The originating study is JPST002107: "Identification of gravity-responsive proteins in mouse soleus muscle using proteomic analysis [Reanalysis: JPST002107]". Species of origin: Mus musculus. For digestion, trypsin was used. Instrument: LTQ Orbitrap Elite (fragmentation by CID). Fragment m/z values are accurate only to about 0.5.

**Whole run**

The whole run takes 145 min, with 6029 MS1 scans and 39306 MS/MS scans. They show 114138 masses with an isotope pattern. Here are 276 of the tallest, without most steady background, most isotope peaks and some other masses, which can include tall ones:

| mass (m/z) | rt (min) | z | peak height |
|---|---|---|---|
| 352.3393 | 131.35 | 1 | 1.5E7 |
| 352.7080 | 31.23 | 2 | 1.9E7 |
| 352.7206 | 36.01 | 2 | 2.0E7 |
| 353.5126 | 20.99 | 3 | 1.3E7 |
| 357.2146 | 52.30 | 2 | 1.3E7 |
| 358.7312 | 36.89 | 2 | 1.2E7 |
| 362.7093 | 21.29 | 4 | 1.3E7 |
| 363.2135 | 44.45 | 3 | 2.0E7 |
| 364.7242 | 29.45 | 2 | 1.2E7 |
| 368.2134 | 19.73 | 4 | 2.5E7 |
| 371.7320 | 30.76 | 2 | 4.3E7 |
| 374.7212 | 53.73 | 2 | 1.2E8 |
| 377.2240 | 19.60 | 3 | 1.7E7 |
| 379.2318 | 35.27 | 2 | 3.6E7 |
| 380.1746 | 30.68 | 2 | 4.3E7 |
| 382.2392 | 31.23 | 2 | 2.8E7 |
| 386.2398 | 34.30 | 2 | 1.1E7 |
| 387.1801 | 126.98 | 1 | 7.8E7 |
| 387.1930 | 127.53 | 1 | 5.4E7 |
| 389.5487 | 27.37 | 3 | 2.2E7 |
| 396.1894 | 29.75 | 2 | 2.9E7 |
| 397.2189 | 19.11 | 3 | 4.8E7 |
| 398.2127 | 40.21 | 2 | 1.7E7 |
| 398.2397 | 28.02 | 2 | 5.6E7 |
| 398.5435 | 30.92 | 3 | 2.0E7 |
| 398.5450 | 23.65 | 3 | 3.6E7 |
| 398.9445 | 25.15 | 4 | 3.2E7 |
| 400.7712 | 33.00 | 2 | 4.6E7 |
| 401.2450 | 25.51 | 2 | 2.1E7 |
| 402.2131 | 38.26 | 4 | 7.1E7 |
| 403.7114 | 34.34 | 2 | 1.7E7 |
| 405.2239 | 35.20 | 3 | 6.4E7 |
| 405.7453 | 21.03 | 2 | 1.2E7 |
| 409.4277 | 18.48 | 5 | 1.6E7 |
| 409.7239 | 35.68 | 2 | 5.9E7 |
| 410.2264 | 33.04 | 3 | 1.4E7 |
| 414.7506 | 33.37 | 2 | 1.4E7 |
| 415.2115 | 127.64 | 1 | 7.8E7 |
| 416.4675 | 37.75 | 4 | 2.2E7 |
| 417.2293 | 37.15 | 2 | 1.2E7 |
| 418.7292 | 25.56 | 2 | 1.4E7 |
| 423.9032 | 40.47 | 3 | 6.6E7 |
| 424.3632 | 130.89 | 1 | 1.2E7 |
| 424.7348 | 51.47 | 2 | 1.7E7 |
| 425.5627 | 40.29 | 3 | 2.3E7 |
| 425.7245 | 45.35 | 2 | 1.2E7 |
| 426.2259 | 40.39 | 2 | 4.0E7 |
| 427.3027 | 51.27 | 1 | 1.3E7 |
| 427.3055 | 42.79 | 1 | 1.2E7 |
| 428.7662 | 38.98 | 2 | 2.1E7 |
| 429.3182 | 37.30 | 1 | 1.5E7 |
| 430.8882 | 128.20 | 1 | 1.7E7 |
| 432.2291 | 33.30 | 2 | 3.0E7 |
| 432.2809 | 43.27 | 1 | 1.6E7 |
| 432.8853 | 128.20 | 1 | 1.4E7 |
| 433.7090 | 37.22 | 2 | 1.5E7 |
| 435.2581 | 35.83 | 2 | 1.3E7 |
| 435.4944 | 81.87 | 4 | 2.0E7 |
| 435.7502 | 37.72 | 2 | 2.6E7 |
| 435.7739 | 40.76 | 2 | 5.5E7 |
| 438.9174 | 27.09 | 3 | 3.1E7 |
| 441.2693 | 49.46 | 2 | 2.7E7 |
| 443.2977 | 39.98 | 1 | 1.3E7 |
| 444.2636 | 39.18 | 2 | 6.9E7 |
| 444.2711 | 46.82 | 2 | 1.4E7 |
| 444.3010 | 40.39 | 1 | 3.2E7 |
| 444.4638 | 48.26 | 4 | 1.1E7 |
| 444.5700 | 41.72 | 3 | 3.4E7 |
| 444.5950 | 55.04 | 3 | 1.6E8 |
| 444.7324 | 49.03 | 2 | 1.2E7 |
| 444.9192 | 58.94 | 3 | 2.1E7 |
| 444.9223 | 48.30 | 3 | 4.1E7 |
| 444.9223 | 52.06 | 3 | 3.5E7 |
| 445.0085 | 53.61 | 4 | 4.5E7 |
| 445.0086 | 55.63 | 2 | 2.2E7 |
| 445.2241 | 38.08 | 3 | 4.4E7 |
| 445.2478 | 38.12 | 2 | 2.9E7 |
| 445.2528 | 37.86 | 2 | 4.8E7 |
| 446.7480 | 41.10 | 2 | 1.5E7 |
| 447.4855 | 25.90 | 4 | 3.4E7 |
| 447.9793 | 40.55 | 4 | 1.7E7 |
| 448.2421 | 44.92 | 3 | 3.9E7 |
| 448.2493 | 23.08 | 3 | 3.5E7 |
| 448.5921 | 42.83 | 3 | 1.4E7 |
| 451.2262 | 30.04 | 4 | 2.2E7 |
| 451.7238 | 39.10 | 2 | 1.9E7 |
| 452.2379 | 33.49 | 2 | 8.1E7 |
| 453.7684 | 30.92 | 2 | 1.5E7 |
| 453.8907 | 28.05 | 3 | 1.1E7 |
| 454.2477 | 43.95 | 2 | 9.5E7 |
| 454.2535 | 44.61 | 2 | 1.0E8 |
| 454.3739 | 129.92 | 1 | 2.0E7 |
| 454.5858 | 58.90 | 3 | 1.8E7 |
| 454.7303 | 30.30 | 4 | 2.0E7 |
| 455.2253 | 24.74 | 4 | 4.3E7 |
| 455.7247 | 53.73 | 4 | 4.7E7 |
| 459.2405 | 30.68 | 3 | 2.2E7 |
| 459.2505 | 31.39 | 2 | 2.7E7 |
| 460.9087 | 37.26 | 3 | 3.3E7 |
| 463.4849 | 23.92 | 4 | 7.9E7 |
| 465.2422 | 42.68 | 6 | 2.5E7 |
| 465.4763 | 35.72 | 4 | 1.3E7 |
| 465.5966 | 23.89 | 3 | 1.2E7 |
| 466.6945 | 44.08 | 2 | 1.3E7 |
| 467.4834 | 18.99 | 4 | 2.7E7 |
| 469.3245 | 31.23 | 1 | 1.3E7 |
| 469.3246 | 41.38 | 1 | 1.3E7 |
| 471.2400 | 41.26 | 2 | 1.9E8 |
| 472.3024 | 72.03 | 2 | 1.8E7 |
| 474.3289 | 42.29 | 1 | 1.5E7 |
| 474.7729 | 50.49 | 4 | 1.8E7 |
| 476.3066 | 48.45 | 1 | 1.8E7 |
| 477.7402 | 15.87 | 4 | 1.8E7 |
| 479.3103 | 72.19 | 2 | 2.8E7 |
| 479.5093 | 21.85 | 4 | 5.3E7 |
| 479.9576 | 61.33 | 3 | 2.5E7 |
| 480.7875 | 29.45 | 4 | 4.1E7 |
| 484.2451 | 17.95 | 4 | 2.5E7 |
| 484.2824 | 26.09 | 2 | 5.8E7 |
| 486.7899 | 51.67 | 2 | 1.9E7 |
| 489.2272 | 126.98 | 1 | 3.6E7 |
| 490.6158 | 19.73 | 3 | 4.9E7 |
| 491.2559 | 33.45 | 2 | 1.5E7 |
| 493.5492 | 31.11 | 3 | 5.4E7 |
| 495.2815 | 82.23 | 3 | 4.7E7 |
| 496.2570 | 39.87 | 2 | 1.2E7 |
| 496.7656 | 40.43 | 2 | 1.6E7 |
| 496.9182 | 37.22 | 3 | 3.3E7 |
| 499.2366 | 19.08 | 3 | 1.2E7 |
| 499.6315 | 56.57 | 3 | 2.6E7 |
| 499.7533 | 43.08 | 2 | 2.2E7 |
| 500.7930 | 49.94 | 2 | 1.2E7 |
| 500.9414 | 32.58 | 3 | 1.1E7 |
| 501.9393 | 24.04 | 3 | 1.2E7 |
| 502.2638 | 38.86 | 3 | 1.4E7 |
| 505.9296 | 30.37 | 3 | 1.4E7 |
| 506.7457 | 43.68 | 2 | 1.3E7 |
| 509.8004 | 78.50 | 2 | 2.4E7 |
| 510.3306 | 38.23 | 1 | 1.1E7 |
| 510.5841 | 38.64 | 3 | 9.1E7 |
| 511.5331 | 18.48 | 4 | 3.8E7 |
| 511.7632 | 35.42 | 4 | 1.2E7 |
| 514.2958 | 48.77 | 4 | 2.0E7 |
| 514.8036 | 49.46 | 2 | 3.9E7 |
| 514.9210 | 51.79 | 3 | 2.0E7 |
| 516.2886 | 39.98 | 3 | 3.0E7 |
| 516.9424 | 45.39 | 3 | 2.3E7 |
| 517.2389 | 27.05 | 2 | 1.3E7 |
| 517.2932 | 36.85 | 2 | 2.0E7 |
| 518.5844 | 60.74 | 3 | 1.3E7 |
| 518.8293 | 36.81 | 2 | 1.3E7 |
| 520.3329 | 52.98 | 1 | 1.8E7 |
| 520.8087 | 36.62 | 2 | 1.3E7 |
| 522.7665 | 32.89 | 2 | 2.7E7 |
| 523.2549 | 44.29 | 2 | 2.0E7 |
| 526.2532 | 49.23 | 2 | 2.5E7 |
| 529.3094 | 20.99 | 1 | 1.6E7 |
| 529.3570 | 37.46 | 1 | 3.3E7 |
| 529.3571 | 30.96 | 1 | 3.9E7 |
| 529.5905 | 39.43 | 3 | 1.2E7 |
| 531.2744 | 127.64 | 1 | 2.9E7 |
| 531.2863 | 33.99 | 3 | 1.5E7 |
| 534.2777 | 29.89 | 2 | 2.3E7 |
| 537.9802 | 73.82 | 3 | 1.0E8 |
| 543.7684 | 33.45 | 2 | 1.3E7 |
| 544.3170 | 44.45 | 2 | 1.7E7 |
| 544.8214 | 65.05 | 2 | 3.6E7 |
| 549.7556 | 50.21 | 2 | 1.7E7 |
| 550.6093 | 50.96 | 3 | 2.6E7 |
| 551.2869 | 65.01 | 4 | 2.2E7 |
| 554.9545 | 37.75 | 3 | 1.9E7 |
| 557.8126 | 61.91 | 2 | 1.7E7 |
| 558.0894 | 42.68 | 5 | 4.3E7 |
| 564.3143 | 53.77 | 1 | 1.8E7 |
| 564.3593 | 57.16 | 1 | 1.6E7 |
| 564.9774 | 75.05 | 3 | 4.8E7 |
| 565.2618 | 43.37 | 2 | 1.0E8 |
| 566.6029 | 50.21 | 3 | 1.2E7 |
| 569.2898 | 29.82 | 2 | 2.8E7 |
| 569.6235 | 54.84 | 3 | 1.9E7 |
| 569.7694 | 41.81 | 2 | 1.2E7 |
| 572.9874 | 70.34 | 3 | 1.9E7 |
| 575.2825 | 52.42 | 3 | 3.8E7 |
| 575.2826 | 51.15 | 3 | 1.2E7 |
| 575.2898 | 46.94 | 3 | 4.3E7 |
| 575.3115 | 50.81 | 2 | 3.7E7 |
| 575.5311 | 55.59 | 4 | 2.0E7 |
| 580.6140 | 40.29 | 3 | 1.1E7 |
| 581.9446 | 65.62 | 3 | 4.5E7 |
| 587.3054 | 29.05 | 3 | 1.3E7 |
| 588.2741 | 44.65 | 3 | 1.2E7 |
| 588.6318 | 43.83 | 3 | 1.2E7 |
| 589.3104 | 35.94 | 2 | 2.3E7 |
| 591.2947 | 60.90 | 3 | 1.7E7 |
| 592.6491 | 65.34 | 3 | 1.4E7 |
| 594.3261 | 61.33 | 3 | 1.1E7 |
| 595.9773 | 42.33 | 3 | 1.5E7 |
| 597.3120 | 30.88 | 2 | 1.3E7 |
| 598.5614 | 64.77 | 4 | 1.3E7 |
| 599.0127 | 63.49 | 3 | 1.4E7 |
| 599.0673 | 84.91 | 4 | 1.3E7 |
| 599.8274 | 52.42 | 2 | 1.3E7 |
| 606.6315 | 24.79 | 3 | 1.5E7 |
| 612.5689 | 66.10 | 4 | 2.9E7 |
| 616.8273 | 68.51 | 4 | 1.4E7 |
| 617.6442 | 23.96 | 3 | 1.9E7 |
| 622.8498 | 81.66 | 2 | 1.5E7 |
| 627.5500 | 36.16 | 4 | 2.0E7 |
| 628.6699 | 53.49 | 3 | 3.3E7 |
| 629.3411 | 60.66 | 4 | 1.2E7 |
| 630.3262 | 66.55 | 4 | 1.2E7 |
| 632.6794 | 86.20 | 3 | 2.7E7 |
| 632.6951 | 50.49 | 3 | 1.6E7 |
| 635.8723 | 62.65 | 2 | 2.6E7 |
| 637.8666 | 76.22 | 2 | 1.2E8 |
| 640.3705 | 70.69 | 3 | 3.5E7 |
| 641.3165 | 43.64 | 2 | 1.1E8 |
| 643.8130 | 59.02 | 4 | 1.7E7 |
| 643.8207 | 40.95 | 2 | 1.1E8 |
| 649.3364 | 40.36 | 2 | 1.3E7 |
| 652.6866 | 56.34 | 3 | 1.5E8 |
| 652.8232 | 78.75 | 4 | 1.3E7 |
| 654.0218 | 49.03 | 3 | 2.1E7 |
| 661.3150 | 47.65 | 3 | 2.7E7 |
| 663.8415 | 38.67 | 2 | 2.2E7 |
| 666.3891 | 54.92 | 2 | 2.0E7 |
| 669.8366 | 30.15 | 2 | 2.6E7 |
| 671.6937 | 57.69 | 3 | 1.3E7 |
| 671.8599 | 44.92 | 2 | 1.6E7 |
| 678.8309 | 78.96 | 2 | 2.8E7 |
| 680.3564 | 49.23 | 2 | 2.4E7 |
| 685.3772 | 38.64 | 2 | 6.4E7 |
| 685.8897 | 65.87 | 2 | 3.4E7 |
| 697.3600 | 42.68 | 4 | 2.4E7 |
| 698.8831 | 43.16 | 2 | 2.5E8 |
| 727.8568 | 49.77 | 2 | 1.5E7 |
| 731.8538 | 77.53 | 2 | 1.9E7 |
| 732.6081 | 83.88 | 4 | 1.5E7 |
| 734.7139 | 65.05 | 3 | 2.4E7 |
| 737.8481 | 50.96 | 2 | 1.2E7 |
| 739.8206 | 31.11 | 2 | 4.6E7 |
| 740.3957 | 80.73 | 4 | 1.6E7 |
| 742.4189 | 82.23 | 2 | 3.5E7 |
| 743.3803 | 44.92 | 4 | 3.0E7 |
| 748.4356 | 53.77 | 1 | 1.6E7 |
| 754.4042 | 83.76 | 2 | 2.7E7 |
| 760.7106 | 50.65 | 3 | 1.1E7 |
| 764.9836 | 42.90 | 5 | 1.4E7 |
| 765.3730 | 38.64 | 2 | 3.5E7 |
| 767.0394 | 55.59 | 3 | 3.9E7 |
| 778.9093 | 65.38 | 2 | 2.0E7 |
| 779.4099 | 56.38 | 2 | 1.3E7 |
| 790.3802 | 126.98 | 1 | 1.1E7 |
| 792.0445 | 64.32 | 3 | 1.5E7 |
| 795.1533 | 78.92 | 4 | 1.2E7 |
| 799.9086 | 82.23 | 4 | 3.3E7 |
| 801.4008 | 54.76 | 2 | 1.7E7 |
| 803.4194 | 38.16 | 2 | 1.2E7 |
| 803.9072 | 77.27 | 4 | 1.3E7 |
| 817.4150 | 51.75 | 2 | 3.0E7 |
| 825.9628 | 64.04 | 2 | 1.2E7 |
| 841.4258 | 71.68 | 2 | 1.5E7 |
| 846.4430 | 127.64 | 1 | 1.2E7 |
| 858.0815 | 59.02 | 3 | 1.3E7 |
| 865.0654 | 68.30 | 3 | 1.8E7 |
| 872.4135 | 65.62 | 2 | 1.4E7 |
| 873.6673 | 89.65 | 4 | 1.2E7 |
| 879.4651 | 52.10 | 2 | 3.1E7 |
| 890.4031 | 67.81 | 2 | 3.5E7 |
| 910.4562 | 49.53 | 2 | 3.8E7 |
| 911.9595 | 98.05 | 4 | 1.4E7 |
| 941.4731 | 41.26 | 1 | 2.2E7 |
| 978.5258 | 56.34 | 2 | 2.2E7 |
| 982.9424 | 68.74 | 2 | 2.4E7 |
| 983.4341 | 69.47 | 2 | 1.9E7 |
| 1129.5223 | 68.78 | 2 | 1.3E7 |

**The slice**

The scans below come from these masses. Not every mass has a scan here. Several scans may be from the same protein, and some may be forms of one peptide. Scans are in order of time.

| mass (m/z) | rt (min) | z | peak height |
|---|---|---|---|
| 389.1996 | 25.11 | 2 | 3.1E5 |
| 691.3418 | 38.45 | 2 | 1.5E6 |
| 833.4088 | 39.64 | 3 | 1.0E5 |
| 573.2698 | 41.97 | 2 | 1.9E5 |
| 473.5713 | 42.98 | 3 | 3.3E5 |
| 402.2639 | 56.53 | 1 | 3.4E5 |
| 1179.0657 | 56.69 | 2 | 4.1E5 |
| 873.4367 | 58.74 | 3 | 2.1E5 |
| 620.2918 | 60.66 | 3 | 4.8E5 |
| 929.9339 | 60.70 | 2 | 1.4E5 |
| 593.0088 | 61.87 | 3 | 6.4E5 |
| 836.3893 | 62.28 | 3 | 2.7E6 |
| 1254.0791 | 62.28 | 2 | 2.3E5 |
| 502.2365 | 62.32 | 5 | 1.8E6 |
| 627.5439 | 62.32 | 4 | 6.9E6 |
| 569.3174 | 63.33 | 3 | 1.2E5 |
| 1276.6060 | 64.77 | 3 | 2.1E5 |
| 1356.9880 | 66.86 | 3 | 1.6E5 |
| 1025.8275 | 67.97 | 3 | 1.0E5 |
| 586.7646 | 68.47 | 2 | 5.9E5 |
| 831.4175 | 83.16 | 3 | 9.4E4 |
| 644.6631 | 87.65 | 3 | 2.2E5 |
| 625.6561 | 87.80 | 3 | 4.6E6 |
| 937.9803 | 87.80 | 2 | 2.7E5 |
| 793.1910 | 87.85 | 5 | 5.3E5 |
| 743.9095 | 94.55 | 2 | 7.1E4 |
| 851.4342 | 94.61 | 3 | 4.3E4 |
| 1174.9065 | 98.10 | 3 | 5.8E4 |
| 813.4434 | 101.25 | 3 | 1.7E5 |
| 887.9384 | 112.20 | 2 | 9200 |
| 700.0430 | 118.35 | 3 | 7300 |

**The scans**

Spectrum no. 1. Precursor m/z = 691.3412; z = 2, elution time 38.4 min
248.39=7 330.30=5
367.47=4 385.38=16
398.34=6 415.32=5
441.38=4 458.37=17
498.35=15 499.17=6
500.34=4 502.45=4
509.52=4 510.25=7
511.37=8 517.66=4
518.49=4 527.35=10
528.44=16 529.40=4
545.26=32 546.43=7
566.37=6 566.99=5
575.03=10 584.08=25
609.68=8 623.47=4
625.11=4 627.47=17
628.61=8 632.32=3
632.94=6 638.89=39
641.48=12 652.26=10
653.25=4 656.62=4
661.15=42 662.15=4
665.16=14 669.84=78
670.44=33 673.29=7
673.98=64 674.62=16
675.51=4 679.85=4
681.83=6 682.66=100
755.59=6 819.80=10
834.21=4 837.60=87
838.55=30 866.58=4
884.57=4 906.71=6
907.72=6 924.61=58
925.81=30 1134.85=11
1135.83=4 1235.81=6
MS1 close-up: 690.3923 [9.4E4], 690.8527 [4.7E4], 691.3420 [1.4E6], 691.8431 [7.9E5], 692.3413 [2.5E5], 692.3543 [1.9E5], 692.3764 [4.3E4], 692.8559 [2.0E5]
Match: [Carbamyl]-GDNQSPIELHTK - highly likely
Explained peaks: 248.39 y_2, 330.30 b_3, 385.38 y_3, 441.38 b_4-NH3, 458.37 b_4, 498.35 y_4, 499.17 y_4 isotope, 527.35 b_5-H2O, 545.26 b_5, 546.43 b_5 isotope, 575.03 y_10-H2O++, 584.08 y_10++, 627.47 y_5, 628.61 y_5 isotope, 641.48 y_11++, 682.66 parent-H2O++, 837.60 y_7, 838.55 y_7 isotope, 866.58 b_8-H2O, 884.57 b_8, 924.61 y_8, 925.81 y_8 isotope, 1235.81 b_11

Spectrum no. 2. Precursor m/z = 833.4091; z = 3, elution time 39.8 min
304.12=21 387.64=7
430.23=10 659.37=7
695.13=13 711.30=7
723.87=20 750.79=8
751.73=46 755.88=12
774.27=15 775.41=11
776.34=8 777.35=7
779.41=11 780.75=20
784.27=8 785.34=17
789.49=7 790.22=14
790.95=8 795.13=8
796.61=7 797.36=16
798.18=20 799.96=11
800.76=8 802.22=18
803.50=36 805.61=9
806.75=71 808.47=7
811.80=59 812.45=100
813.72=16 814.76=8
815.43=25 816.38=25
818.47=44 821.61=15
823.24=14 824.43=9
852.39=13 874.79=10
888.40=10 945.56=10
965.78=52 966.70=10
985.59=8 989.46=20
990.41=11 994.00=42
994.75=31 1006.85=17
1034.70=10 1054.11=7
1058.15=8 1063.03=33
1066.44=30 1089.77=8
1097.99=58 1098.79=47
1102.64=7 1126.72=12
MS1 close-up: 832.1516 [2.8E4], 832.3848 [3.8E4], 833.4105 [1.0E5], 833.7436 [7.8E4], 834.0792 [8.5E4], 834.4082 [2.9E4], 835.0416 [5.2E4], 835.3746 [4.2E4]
Match: none found

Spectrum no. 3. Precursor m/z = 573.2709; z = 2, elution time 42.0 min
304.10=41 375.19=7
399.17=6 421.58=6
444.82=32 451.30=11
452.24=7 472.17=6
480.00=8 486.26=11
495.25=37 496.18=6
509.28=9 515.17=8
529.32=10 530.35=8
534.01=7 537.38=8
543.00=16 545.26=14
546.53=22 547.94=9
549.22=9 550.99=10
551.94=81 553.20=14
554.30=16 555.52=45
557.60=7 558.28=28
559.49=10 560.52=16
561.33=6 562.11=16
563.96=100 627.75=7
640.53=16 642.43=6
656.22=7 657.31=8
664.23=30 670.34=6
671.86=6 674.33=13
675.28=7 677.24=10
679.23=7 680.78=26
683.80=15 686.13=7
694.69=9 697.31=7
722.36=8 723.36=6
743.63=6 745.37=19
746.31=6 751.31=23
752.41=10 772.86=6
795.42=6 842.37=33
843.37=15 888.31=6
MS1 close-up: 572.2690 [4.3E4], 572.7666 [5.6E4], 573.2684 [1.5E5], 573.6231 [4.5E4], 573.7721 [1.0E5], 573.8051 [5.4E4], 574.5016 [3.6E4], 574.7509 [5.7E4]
Match: [Carbamyl]-ITHGQFDER - more likely than not
Explained peaks: 304.10 y_2, 444.82 y_7++, 495.25 y_8++, 549.22 y_4-NH3, 563.96 parent-H2O++, 677.24 y_5-NH3, 751.31 y_6, 752.41 y_6 isotope, 842.37 b_7, 843.37 b_7 isotope, 888.31 y_7

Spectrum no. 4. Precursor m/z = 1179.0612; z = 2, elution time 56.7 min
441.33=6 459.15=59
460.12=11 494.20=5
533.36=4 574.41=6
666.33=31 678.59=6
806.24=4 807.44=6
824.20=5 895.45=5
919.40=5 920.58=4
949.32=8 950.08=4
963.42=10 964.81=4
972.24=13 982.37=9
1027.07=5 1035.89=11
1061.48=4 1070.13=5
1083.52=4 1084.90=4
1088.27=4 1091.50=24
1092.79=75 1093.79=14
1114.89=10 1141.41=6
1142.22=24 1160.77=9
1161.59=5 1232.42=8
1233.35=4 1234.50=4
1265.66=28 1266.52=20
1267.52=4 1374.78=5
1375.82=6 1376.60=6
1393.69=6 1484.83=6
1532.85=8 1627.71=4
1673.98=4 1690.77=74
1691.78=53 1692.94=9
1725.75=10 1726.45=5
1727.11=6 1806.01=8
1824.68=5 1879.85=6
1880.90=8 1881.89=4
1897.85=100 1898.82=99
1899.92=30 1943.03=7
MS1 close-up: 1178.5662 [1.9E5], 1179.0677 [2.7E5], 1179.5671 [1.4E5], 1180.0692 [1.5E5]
Match: DIK[Carboxymethyl]HDPSLQPWSASYDPGSAK - more likely than not
Explained peaks: 441.33 y_5-H2O, 459.15 y_5, 460.12 y_5 isotope, 574.41 y_6, 806.24 y_8-H2O, 807.44 y_8-NH3, 824.20 y_8, 895.45 y_9, 963.42 y_18-H2O++ or y_18-NH3++, 972.24 y_18++, 982.37 y_10, 1092.79 b_9, 1093.79 b_9 isotope, 1265.66 y_12, 1266.52 y_12 isotope, 1376.60 y_13-NH3, 1393.69 y_13, 1690.77 y_16, 1691.78 y_16 isotope, 1943.03 y_18

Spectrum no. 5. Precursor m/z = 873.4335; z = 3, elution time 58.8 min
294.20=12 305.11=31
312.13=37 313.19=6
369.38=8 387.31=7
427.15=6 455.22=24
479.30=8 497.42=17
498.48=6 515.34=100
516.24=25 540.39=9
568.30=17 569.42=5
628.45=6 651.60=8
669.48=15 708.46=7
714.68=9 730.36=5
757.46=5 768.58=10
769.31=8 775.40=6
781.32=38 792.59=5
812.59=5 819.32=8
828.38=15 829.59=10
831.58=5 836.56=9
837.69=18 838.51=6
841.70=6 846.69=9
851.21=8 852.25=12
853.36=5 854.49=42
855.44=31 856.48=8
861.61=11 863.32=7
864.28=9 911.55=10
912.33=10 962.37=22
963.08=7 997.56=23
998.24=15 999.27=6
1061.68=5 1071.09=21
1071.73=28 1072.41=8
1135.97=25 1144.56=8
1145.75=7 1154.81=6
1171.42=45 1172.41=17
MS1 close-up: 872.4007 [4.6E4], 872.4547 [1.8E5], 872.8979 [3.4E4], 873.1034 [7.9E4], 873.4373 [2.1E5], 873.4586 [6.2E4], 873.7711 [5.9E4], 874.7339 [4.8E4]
Match: unknown

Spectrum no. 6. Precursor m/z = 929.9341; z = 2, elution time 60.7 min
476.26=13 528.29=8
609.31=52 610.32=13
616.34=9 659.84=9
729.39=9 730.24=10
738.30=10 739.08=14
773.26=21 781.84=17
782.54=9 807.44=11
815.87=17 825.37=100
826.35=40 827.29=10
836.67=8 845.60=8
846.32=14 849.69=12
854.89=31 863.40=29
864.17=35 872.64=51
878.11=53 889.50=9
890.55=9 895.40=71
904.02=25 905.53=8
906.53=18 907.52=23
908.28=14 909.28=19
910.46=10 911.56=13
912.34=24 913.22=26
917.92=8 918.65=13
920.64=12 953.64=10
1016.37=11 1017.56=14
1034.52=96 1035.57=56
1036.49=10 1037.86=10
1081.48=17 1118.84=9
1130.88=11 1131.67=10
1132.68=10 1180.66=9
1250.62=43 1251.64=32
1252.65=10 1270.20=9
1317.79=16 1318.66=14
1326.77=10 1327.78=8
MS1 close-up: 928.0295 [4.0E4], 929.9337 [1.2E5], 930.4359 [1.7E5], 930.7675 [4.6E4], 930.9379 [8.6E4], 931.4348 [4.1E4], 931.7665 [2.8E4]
Match: DIKHDPSLQPWSASYD - almost certain
Explained peaks: 476.26 b_4-H2O, 609.31 b_5, 610.32 b_5 isotope, 815.87 y_14++, 825.37 y_7, 826.35 y_7 isotope, 872.64 y_15++, 889.50 b_8-NH3, 906.53 b_8, 1017.56 b_9-NH3, 1034.52 b_9, 1035.57 b_9 isotope, 1250.62 y_11, 1251.64 y_11 isotope, 1317.79 b_11, 1318.66 b_11 isotope

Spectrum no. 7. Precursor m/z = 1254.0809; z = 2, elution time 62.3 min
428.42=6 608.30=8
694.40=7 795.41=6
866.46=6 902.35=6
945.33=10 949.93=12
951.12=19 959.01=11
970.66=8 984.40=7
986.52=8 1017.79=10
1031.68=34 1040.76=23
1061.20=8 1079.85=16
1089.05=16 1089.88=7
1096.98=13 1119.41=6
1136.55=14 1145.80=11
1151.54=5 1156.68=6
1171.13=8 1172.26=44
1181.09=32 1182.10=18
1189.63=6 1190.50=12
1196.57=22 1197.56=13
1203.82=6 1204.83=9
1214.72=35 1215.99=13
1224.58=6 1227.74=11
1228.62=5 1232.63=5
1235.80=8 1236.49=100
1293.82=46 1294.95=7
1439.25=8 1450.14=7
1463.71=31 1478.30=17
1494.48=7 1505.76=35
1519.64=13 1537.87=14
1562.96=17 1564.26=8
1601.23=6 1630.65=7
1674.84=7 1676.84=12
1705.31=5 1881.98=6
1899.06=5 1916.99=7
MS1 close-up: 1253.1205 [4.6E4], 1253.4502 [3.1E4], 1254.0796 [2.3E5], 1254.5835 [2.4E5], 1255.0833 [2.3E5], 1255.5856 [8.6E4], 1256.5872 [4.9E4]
Match: EWGYASHNGPDHWHELYPIAK - almost certain
Explained peaks: 428.42 y_4, 694.40 b_6, 945.33 b_8, 951.12 y_16++, 959.01 b_16++, 970.66 y_8, 984.40 b_9-H2O, 986.52 y_17++, 1031.68 b_17-H2O++, 1040.76 b_17++, 1089.05 b_18++, 1096.98 y_19++, 1145.80 b_19++, 1156.68 y_9, 1172.26 b_20-H2O++, 1189.63 y_20++, 1196.57 b_11-H2O, 1214.72 b_11, 1293.82 y_10, 1294.95 y_10 isotope, 1505.76 y_12, 1519.64 b_13-H2O, 1537.87 b_13, 1562.96 y_13, 1674.84 b_14, 1676.84 y_14, 1899.06 b_16-H2O, 1916.99 b_16

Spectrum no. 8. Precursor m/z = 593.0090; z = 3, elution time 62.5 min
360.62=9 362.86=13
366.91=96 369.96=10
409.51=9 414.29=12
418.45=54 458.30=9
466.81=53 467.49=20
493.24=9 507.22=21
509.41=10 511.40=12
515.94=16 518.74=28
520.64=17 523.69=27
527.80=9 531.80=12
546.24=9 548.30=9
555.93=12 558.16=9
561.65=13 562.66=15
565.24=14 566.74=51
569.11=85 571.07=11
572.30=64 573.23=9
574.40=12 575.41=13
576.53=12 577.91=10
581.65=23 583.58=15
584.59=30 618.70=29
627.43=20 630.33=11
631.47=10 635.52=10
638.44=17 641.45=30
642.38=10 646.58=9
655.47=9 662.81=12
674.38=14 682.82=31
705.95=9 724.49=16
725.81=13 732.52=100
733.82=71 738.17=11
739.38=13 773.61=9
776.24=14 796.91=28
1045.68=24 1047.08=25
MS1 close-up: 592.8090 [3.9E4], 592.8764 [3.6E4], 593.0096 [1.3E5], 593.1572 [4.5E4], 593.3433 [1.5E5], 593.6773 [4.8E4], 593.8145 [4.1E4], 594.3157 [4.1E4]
Match: GQDIKVPPPLPQFGRK - almost certain
Explained peaks: 366.91 y_6++, 369.96 b_7++, 414.29 b_4, 418.45 b_8++, 466.81 b_9++, 507.22 y_4, 520.64 y_9++, 523.69 b_10++, 569.11 y_10++, 572.30 b_11++, 618.70 y_11++, 635.52 y_5, 641.45 b_6, 642.38 b_6 isotope, 682.82 y_12++, 732.52 y_6, 738.17 b_14++, 1045.68 b_10

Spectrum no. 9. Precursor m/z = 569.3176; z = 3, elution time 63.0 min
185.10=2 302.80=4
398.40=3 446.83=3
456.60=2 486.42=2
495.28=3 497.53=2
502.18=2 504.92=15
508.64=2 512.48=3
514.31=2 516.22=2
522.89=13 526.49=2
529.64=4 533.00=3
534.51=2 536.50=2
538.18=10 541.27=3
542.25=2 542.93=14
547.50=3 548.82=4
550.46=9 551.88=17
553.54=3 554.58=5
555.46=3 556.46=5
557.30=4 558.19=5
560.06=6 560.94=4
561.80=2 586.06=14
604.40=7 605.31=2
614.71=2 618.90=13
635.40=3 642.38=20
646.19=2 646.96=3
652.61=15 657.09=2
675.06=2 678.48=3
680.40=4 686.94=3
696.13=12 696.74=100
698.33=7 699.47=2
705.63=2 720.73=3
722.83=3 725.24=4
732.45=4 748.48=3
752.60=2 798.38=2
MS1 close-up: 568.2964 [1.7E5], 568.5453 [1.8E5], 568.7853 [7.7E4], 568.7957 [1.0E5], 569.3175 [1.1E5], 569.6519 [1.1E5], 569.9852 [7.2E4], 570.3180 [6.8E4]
Match: [Carbamidomethyl]-GQDIKVPPPLPQFGR - about even or GQDIK[Carbamidomethyl]VPPPLPQFGR - less likely
The doubt is over which residue is modified.
Explained peaks under the best match: 504.92 y_9++, 542.93 b_10-H2O++, 551.88 b_10++, 604.40 y_5, 605.31 y_5 isotope, 698.33 b_6

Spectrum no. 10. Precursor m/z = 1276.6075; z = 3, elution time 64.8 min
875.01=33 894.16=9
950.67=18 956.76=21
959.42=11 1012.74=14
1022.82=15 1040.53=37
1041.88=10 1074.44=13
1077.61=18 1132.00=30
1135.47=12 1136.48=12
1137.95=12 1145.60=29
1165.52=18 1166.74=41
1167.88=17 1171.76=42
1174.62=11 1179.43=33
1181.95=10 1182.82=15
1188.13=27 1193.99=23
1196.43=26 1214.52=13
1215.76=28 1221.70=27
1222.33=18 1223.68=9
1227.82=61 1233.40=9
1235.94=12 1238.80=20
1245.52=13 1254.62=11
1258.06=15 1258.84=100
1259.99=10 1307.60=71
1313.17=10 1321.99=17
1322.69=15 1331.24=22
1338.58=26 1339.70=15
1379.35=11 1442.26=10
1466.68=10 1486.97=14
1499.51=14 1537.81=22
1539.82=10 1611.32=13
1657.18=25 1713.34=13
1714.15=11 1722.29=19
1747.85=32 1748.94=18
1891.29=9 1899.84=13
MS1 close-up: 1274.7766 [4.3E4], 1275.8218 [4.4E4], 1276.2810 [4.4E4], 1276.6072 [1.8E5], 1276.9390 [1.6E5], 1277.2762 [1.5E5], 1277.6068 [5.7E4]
Match: EWGYASHNGPDHWHELYPIAKGDN[Deamidated]QSPIELHTK - less likely or EWGYASHNGPDHWHELYPIAKGDNQ[Deamidated]SPIELHTK - less likely or EWGYASHN[Deamidated]GPDHWHELYPIAKGDNQSPIELHTK - less likely or EWGYASHNGPDHWHELYPIAKGDNQSPIELHTK isolated at M+1 - less likely
Explained peaks under the best match: 875.01 y_16++, 956.76 y_17++, 1040.53 b_17++, 1077.61 y_19++, 1145.60 b_19++, 1171.76 y_31+++, 1196.43 b_11-H2O, 1214.52 b_11, 1227.82 b_32+++ or y_32-H2O+++, 1245.52 b_21++, 1307.60 y_22++, 1331.24 b_23++, 1442.26 y_25++, 1499.51 y_26++, 1537.81 b_13, 1611.32 y_28++, 1713.34 b_30-H2O++, 1722.29 b_30++, 1747.85 y_31-H2O++

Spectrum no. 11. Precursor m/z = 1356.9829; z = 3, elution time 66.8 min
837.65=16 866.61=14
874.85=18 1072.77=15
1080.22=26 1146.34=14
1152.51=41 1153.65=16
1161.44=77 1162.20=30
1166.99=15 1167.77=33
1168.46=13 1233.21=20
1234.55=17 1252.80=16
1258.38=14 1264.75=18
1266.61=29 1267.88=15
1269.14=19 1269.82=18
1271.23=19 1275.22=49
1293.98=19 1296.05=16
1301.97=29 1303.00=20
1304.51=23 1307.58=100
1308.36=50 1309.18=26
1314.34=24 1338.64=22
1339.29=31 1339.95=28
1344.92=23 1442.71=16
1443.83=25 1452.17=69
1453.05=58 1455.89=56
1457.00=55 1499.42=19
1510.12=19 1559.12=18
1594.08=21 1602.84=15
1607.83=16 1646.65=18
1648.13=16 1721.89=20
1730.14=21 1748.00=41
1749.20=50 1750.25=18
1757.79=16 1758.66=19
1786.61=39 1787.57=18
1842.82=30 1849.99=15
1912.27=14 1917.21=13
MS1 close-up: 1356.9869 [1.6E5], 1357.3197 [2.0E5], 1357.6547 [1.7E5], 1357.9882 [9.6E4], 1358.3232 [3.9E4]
Match: none found

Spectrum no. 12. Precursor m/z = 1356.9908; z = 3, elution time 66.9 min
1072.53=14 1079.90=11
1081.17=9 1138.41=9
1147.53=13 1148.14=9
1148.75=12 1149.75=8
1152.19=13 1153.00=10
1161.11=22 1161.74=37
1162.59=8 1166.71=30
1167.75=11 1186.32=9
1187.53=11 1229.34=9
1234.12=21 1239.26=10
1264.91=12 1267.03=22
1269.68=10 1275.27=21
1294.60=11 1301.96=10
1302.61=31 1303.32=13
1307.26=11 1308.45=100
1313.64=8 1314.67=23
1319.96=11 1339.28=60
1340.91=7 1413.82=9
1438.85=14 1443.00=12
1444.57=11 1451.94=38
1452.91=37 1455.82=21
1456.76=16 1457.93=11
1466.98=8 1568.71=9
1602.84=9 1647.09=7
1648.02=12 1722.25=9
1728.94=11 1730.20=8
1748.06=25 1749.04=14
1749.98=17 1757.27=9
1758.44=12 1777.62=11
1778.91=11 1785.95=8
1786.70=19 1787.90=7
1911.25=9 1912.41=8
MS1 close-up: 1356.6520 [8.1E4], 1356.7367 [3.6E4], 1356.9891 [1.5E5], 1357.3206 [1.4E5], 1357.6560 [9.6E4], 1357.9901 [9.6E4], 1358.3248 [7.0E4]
Match: unassigned

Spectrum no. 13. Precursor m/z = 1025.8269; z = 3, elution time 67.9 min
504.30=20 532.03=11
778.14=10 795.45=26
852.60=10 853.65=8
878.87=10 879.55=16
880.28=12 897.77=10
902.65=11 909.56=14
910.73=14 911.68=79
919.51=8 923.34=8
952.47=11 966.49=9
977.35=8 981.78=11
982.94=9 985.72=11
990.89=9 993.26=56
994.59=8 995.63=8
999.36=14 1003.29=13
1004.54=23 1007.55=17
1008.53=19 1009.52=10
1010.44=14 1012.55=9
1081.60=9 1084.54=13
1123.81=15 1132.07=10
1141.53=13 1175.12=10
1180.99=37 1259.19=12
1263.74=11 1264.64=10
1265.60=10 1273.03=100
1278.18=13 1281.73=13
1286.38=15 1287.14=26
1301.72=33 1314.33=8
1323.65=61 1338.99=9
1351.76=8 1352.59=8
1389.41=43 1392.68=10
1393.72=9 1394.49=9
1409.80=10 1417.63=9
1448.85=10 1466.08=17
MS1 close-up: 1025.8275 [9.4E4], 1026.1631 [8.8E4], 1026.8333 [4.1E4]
Match: [Carbamidomethyl]-NKMTPSGYTLDQC[Carbamidomethyl]IQTGVDNPGHPFIK - less likely or NK[Carbamidomethyl]MTPSGYTLDQC[Carbamidomethyl]IQTGVDNPGHPFIK - less likely or NKM[Carbamidomethyl]TPSGYTLDQC[Carbamidomethyl]IQTGVDNPGHPFIK - less likely
The doubt is over which residue is modified.
Explained peaks under the best match: 504.30 y_4, 795.45 y_7, 909.56 y_8, 919.51 b_8-NH3, 1007.55 y_9-NH3, 1123.81 y_10, 1263.74 y_12-H2O or y_23-H2O++, 1273.03 y_23++, 1281.73 y_12, 1314.33 y_24-H2O++, 1409.80 y_13

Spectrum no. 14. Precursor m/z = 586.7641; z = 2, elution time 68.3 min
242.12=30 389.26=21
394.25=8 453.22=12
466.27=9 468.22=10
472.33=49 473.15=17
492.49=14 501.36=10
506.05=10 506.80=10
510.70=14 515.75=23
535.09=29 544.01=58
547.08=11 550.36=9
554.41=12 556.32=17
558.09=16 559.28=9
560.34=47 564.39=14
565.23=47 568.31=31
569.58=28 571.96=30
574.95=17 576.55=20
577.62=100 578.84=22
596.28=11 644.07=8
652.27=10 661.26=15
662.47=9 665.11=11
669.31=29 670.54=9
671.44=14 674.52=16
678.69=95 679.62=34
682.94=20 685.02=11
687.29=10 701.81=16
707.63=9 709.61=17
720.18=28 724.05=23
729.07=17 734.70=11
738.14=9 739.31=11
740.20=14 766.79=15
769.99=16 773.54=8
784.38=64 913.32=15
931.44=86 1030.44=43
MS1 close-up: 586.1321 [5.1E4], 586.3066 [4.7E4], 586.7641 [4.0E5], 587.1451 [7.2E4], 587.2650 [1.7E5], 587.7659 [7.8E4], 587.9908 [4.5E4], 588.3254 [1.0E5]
Match: [Carbamyl]-VVFDDTYDR - more likely than not
Explained peaks: 242.12 b_2, 389.26 b_3, 453.22 y_3, 466.27 y_7++, 515.75 y_8++, 554.41 y_4, 577.62 parent-H2O++, 652.27 y_5-NH3, 669.31 y_5, 784.38 y_6, 931.44 y_7, 1030.44 y_8

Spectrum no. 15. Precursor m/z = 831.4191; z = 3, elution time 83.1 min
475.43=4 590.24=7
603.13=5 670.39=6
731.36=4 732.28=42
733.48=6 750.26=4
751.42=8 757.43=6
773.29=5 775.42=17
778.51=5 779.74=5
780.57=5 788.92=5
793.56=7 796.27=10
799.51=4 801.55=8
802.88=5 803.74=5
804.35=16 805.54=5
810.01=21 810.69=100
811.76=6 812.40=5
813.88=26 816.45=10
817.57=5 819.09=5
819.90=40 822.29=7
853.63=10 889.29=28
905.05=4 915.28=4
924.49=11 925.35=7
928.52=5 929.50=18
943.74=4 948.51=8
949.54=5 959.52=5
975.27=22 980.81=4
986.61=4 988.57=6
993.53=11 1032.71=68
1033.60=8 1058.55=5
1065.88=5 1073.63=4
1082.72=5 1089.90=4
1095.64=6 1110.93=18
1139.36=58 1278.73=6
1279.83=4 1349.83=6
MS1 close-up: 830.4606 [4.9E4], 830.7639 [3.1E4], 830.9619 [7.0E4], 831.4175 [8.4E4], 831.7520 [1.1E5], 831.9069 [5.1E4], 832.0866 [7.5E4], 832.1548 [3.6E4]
Match: no confident match

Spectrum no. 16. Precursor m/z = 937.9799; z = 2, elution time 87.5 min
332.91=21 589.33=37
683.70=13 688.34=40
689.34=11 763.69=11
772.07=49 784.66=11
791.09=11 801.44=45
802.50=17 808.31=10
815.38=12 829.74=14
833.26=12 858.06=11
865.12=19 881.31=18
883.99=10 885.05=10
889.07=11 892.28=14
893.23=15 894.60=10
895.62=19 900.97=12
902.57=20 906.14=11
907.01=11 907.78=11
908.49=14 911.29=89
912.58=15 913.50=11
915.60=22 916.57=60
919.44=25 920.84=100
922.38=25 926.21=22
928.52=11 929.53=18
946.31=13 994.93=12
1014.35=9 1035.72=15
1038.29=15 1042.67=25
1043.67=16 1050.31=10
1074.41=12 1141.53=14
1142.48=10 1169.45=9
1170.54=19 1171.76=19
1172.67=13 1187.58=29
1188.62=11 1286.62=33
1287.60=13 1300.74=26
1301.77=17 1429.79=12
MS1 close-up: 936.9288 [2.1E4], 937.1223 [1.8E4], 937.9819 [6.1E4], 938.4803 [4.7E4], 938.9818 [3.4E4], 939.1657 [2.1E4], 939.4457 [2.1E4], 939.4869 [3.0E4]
Match: C[Carbamidomethyl]GDLEEELKIVTNNLK - almost certain
Explained peaks: 589.33 y_5, 688.34 y_6, 689.34 y_6 isotope, 772.07 y_13++, 801.44 y_7, 802.50 y_7 isotope, 815.38 b_7-H2O, 829.74 y_14++, 833.26 b_7, 858.06 y_15++, 912.58 y_8-NH3, 913.50 y_8-NH3 isotope, 929.53 y_8, 946.31 b_8, 1042.67 y_9, 1043.67 y_9 isotope, 1074.41 b_9, 1169.45 b_10-H2O, 1170.54 b_10-NH3, 1171.76 y_10, 1172.67 y_10 isotope, 1187.58 b_10, 1188.62 b_10 isotope, 1286.62 b_11, 1287.60 b_11 isotope, 1300.74 y_11, 1301.77 y_11 isotope, 1429.79 y_12

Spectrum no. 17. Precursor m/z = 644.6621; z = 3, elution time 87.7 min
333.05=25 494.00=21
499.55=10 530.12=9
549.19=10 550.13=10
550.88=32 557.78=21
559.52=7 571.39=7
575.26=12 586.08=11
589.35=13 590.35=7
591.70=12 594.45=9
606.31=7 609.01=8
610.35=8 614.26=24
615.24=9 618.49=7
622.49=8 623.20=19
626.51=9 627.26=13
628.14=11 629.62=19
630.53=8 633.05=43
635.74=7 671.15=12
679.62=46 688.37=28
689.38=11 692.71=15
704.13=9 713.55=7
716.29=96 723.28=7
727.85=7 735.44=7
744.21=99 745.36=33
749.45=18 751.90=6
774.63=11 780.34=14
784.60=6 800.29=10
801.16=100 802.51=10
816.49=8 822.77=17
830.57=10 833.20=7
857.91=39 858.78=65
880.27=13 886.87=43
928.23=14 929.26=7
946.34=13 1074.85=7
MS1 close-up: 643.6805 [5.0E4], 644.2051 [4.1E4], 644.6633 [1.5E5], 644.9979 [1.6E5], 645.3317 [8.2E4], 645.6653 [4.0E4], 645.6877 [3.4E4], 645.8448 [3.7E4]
Match: no reliable match

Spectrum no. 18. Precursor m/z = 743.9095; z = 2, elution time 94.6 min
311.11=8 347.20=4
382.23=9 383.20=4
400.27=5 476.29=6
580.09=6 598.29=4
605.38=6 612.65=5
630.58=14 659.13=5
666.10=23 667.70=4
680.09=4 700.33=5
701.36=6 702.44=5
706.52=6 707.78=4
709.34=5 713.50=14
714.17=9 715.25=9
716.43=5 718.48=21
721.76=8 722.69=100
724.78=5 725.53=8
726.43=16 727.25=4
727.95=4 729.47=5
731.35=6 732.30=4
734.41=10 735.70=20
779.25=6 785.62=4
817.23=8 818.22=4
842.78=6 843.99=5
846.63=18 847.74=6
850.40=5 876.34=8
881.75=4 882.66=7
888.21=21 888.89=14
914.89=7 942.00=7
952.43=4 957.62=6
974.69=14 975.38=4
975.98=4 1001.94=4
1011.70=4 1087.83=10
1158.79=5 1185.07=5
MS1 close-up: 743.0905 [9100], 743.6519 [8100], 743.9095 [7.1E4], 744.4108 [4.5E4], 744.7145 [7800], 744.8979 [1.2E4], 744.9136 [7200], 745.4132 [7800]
Match: [Carbamyl]-LATALQKLEEAEK - highly likely
Explained peaks: 347.20 y_3, 382.23 b_4-H2O, 400.27 b_4, 476.29 y_4, 580.09 y_10++, 605.38 y_5, 630.58 y_11++, 666.10 y_12++, 718.48 y_6, 846.63 y_7, 847.74 y_7 isotope, 882.66 b_8, 957.62 y_8-NH3, 974.69 y_8, 1011.70 b_9, 1087.83 y_9, 1158.79 y_10

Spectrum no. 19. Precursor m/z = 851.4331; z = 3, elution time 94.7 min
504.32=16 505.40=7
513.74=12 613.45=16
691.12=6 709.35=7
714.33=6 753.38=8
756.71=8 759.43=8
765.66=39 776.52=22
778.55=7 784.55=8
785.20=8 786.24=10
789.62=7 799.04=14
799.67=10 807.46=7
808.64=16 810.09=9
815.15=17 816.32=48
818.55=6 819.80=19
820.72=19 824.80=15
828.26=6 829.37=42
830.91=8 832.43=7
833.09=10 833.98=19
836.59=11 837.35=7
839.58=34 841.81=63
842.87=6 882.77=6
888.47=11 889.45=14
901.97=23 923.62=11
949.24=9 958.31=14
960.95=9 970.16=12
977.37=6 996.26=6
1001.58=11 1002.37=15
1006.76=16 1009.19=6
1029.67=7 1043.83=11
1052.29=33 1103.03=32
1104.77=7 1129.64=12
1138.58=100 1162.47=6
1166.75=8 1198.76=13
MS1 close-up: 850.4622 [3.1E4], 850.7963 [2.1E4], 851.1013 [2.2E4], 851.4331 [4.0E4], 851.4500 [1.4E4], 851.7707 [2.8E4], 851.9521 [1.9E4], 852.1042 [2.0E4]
Match: LYATTSLYSAWDKQ[Deamidated]FYPDLIR - about even or LYATTSLYSAWDKQFYPDLIR isolated at M+1 - less likely
Deamidation and a 13C precursor both add about 1 Da.
Explained peaks under the best match: 613.45 y_5, 776.52 y_6, 820.72 y_13++, 901.97 y_14++, 923.62 y_7, 1002.37 y_16++, 1052.29 y_17++ or y_8, 1103.03 y_18++, 1138.58 y_19++

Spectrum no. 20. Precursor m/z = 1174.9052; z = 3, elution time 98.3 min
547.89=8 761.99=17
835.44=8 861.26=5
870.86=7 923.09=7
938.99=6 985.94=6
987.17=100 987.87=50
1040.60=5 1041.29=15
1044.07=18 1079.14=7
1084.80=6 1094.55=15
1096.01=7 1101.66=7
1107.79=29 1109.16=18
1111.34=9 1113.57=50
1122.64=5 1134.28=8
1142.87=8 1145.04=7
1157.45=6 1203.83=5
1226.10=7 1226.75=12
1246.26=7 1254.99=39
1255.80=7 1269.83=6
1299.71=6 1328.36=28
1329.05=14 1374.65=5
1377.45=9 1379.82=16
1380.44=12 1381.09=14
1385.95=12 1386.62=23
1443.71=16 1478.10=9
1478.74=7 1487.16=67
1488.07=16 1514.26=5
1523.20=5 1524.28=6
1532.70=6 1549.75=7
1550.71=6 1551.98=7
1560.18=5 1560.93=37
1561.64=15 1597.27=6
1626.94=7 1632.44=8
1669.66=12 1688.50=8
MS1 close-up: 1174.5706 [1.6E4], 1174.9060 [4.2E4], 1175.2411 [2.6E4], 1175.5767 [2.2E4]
Match: ALSMFSDDFGSFMLPHSEPLAFPARPGGQGN[Deamidated]IK - less likely or ALSMFSDDFGSFMLPHSEPLAFPARPGGQGNIK isolated at M+1 - less likely or ALSMFSDDFGSFMLPHSEPLAFPARPGGQ[Deamidated]GNIK - less likely
Explained peaks under the best match: 938.99 y_18++, 987.17 y_19++, 1044.07 y_20++, 1113.57 y_31+++, 1226.75 y_23++, 1246.26 y_24-H2O++, 1254.99 y_24++, 1329.05 y_25++, 1386.62 y_26++, 1443.71 y_27++, 1487.16 y_28++, 1549.75 b_14, 1550.71 b_14 isotope, 1560.93 y_29++, 1632.44 b_31++, 1669.66 y_31++

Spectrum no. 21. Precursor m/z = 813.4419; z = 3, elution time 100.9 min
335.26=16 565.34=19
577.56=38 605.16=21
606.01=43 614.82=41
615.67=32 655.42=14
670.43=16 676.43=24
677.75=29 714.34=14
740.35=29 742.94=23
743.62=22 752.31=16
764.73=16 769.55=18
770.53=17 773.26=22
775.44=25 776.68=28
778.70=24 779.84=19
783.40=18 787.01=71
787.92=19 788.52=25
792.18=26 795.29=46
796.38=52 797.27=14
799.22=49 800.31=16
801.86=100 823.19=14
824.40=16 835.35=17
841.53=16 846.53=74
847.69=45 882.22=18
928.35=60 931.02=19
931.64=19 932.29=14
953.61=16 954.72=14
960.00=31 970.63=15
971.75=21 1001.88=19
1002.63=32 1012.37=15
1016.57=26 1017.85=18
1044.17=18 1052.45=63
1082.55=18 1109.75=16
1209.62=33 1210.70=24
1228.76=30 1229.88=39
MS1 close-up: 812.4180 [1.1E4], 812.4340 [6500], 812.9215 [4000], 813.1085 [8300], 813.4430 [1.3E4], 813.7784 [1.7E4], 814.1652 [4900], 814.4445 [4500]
Match: unidentified

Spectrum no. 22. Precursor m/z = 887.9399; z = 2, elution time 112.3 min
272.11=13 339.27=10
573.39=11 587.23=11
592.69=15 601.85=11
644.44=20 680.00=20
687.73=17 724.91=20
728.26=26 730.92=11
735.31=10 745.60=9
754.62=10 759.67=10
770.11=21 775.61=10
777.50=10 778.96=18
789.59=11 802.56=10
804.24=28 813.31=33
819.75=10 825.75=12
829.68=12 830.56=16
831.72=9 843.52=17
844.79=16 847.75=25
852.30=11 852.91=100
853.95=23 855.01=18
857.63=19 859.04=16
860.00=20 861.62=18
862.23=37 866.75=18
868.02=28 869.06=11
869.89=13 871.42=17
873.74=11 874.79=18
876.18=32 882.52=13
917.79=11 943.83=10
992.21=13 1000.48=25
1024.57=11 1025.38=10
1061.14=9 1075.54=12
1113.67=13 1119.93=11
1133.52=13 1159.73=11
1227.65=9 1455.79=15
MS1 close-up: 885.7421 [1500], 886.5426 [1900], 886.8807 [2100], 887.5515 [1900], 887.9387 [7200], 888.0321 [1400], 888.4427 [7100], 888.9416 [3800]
Match: [Carbamidomethyl]-AISEELDNALNDITSL - less likely
Explained peaks: 587.23 b_5, 775.61 y_7, 1000.48 b_9, 1075.54 y_10, 1113.67 b_10, 1227.65 b_11, 1455.79 b_13

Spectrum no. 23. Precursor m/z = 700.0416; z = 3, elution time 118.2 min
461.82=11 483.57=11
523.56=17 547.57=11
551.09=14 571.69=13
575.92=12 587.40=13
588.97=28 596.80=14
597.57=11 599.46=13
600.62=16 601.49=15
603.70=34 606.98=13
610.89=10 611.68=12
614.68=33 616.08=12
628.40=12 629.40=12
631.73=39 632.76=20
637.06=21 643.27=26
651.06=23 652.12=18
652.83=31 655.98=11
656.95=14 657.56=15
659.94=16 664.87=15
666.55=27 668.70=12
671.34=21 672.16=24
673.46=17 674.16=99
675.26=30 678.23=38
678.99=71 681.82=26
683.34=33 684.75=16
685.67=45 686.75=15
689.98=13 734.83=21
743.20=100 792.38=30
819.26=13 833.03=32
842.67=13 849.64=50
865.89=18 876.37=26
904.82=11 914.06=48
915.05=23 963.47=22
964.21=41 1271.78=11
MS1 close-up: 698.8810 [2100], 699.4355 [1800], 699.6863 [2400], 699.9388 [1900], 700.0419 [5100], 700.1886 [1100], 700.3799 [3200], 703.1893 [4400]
Match: [Carbamyl]-EVENVAITALEGLKGDLAGR - less likely
Explained peaks: 600.62 y_12++, 606.98 b_11++, 651.06 y_13++, 743.20 y_15++, 792.38 y_16++, 833.03 b_16-H2O++, 849.64 y_17++, 914.06 y_18++, 963.47 y_19++

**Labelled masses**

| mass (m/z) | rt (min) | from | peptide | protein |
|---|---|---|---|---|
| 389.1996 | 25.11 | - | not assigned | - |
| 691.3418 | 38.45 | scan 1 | [Carbamyl]-GDNQSPIELHTK | Ca3 |
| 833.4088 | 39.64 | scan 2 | not assigned | - |
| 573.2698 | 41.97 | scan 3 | [Carbamyl]-ITHGQFDER (uncertain) | Ckmt2, if the peptide is right |
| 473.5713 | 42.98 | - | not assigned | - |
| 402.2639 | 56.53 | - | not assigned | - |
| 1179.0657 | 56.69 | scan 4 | DIK[Carboxymethyl]HDPSLQPWSASYDPGSAK (uncertain) | Ca3, if the peptide is right |
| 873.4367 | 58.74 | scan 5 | not assigned | - |
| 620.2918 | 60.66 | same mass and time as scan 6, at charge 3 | DIKHDPSLQPWSASYD | Ca3 |
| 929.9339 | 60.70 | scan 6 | DIKHDPSLQPWSASYD | Ca3 |
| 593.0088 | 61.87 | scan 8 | GQDIKVPPPLPQFGRK | Ckmt2 |
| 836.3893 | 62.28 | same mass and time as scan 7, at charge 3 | EWGYASHNGPDHWHELYPIAK | Ca3 |
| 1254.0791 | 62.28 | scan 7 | EWGYASHNGPDHWHELYPIAK | Ca3 |
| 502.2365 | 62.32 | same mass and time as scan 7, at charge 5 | EWGYASHNGPDHWHELYPIAK | Ca3 |
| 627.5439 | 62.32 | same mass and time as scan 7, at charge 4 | EWGYASHNGPDHWHELYPIAK | Ca3 |
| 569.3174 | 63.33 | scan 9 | [Carbamidomethyl]-GQDIKVPPPLPQFGR (uncertain) | Ckmt2, if the peptide is right |
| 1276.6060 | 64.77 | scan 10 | EWGYASHNGPDHWHELYPIAKGDN[Deamidated]QSPIELHTK (only a guess) | Ca3, if the peptide is right |
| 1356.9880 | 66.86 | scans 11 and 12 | not assigned | - |
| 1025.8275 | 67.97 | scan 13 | [Carbamidomethyl]-NKMTPSGYTLDQC[Carbamidomethyl]IQTGVDNPGHPFIK (only a guess) | Ckmt2, if the peptide is right |
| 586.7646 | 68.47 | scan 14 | [Carbamyl]-VVFDDTYDR (uncertain) | Ca3, if the peptide is right |
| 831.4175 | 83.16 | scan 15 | not assigned | - |
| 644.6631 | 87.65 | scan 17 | not assigned | - |
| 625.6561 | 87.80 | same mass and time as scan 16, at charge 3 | C[Carbamidomethyl]GDLEEELKIVTNNLK | Tpm2 |
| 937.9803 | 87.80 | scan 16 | C[Carbamidomethyl]GDLEEELKIVTNNLK | Tpm2 |
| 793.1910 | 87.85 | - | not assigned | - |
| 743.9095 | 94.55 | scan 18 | [Carbamyl]-LATALQKLEEAEK | Tpm2 (or a close relative) |
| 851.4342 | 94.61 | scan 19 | LYATTSLYSAWDKQ[Deamidated]FYPDLIR (uncertain) | Selenbp1 |
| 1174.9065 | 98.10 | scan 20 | ALSMFSDDFGSFMLPHSEPLAFPARPGGQGN[Deamidated]IK (only a guess) | Hspb7, if the peptide is right |
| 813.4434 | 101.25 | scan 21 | not assigned | - |
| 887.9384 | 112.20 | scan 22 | [Carbamidomethyl]-AISEELDNALNDITSL (only a guess) | Tpm2, if the peptide is right |
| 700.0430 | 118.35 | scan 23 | [Carbamyl]-EVENVAITALEGLKGDLAGR (only a guess) | Ckmt2, if the peptide is right |

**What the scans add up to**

- Scans 1, 6 and 7: 3 peptides of Carbonic anhydrase 3 (Ca3, P16015). These scans cover residues 4-52 of its 260 residues. Scans 4, 10 and 14 may belong here too.
- Scans 16 and 18: 2 peptides of Tropomyosin beta chain (Tpm2, P58774). These scans cover residues 106-118 and 190-205 of its 284 residues. 1 of the peptides could also come from a close relative. Scan 22 may belong here too.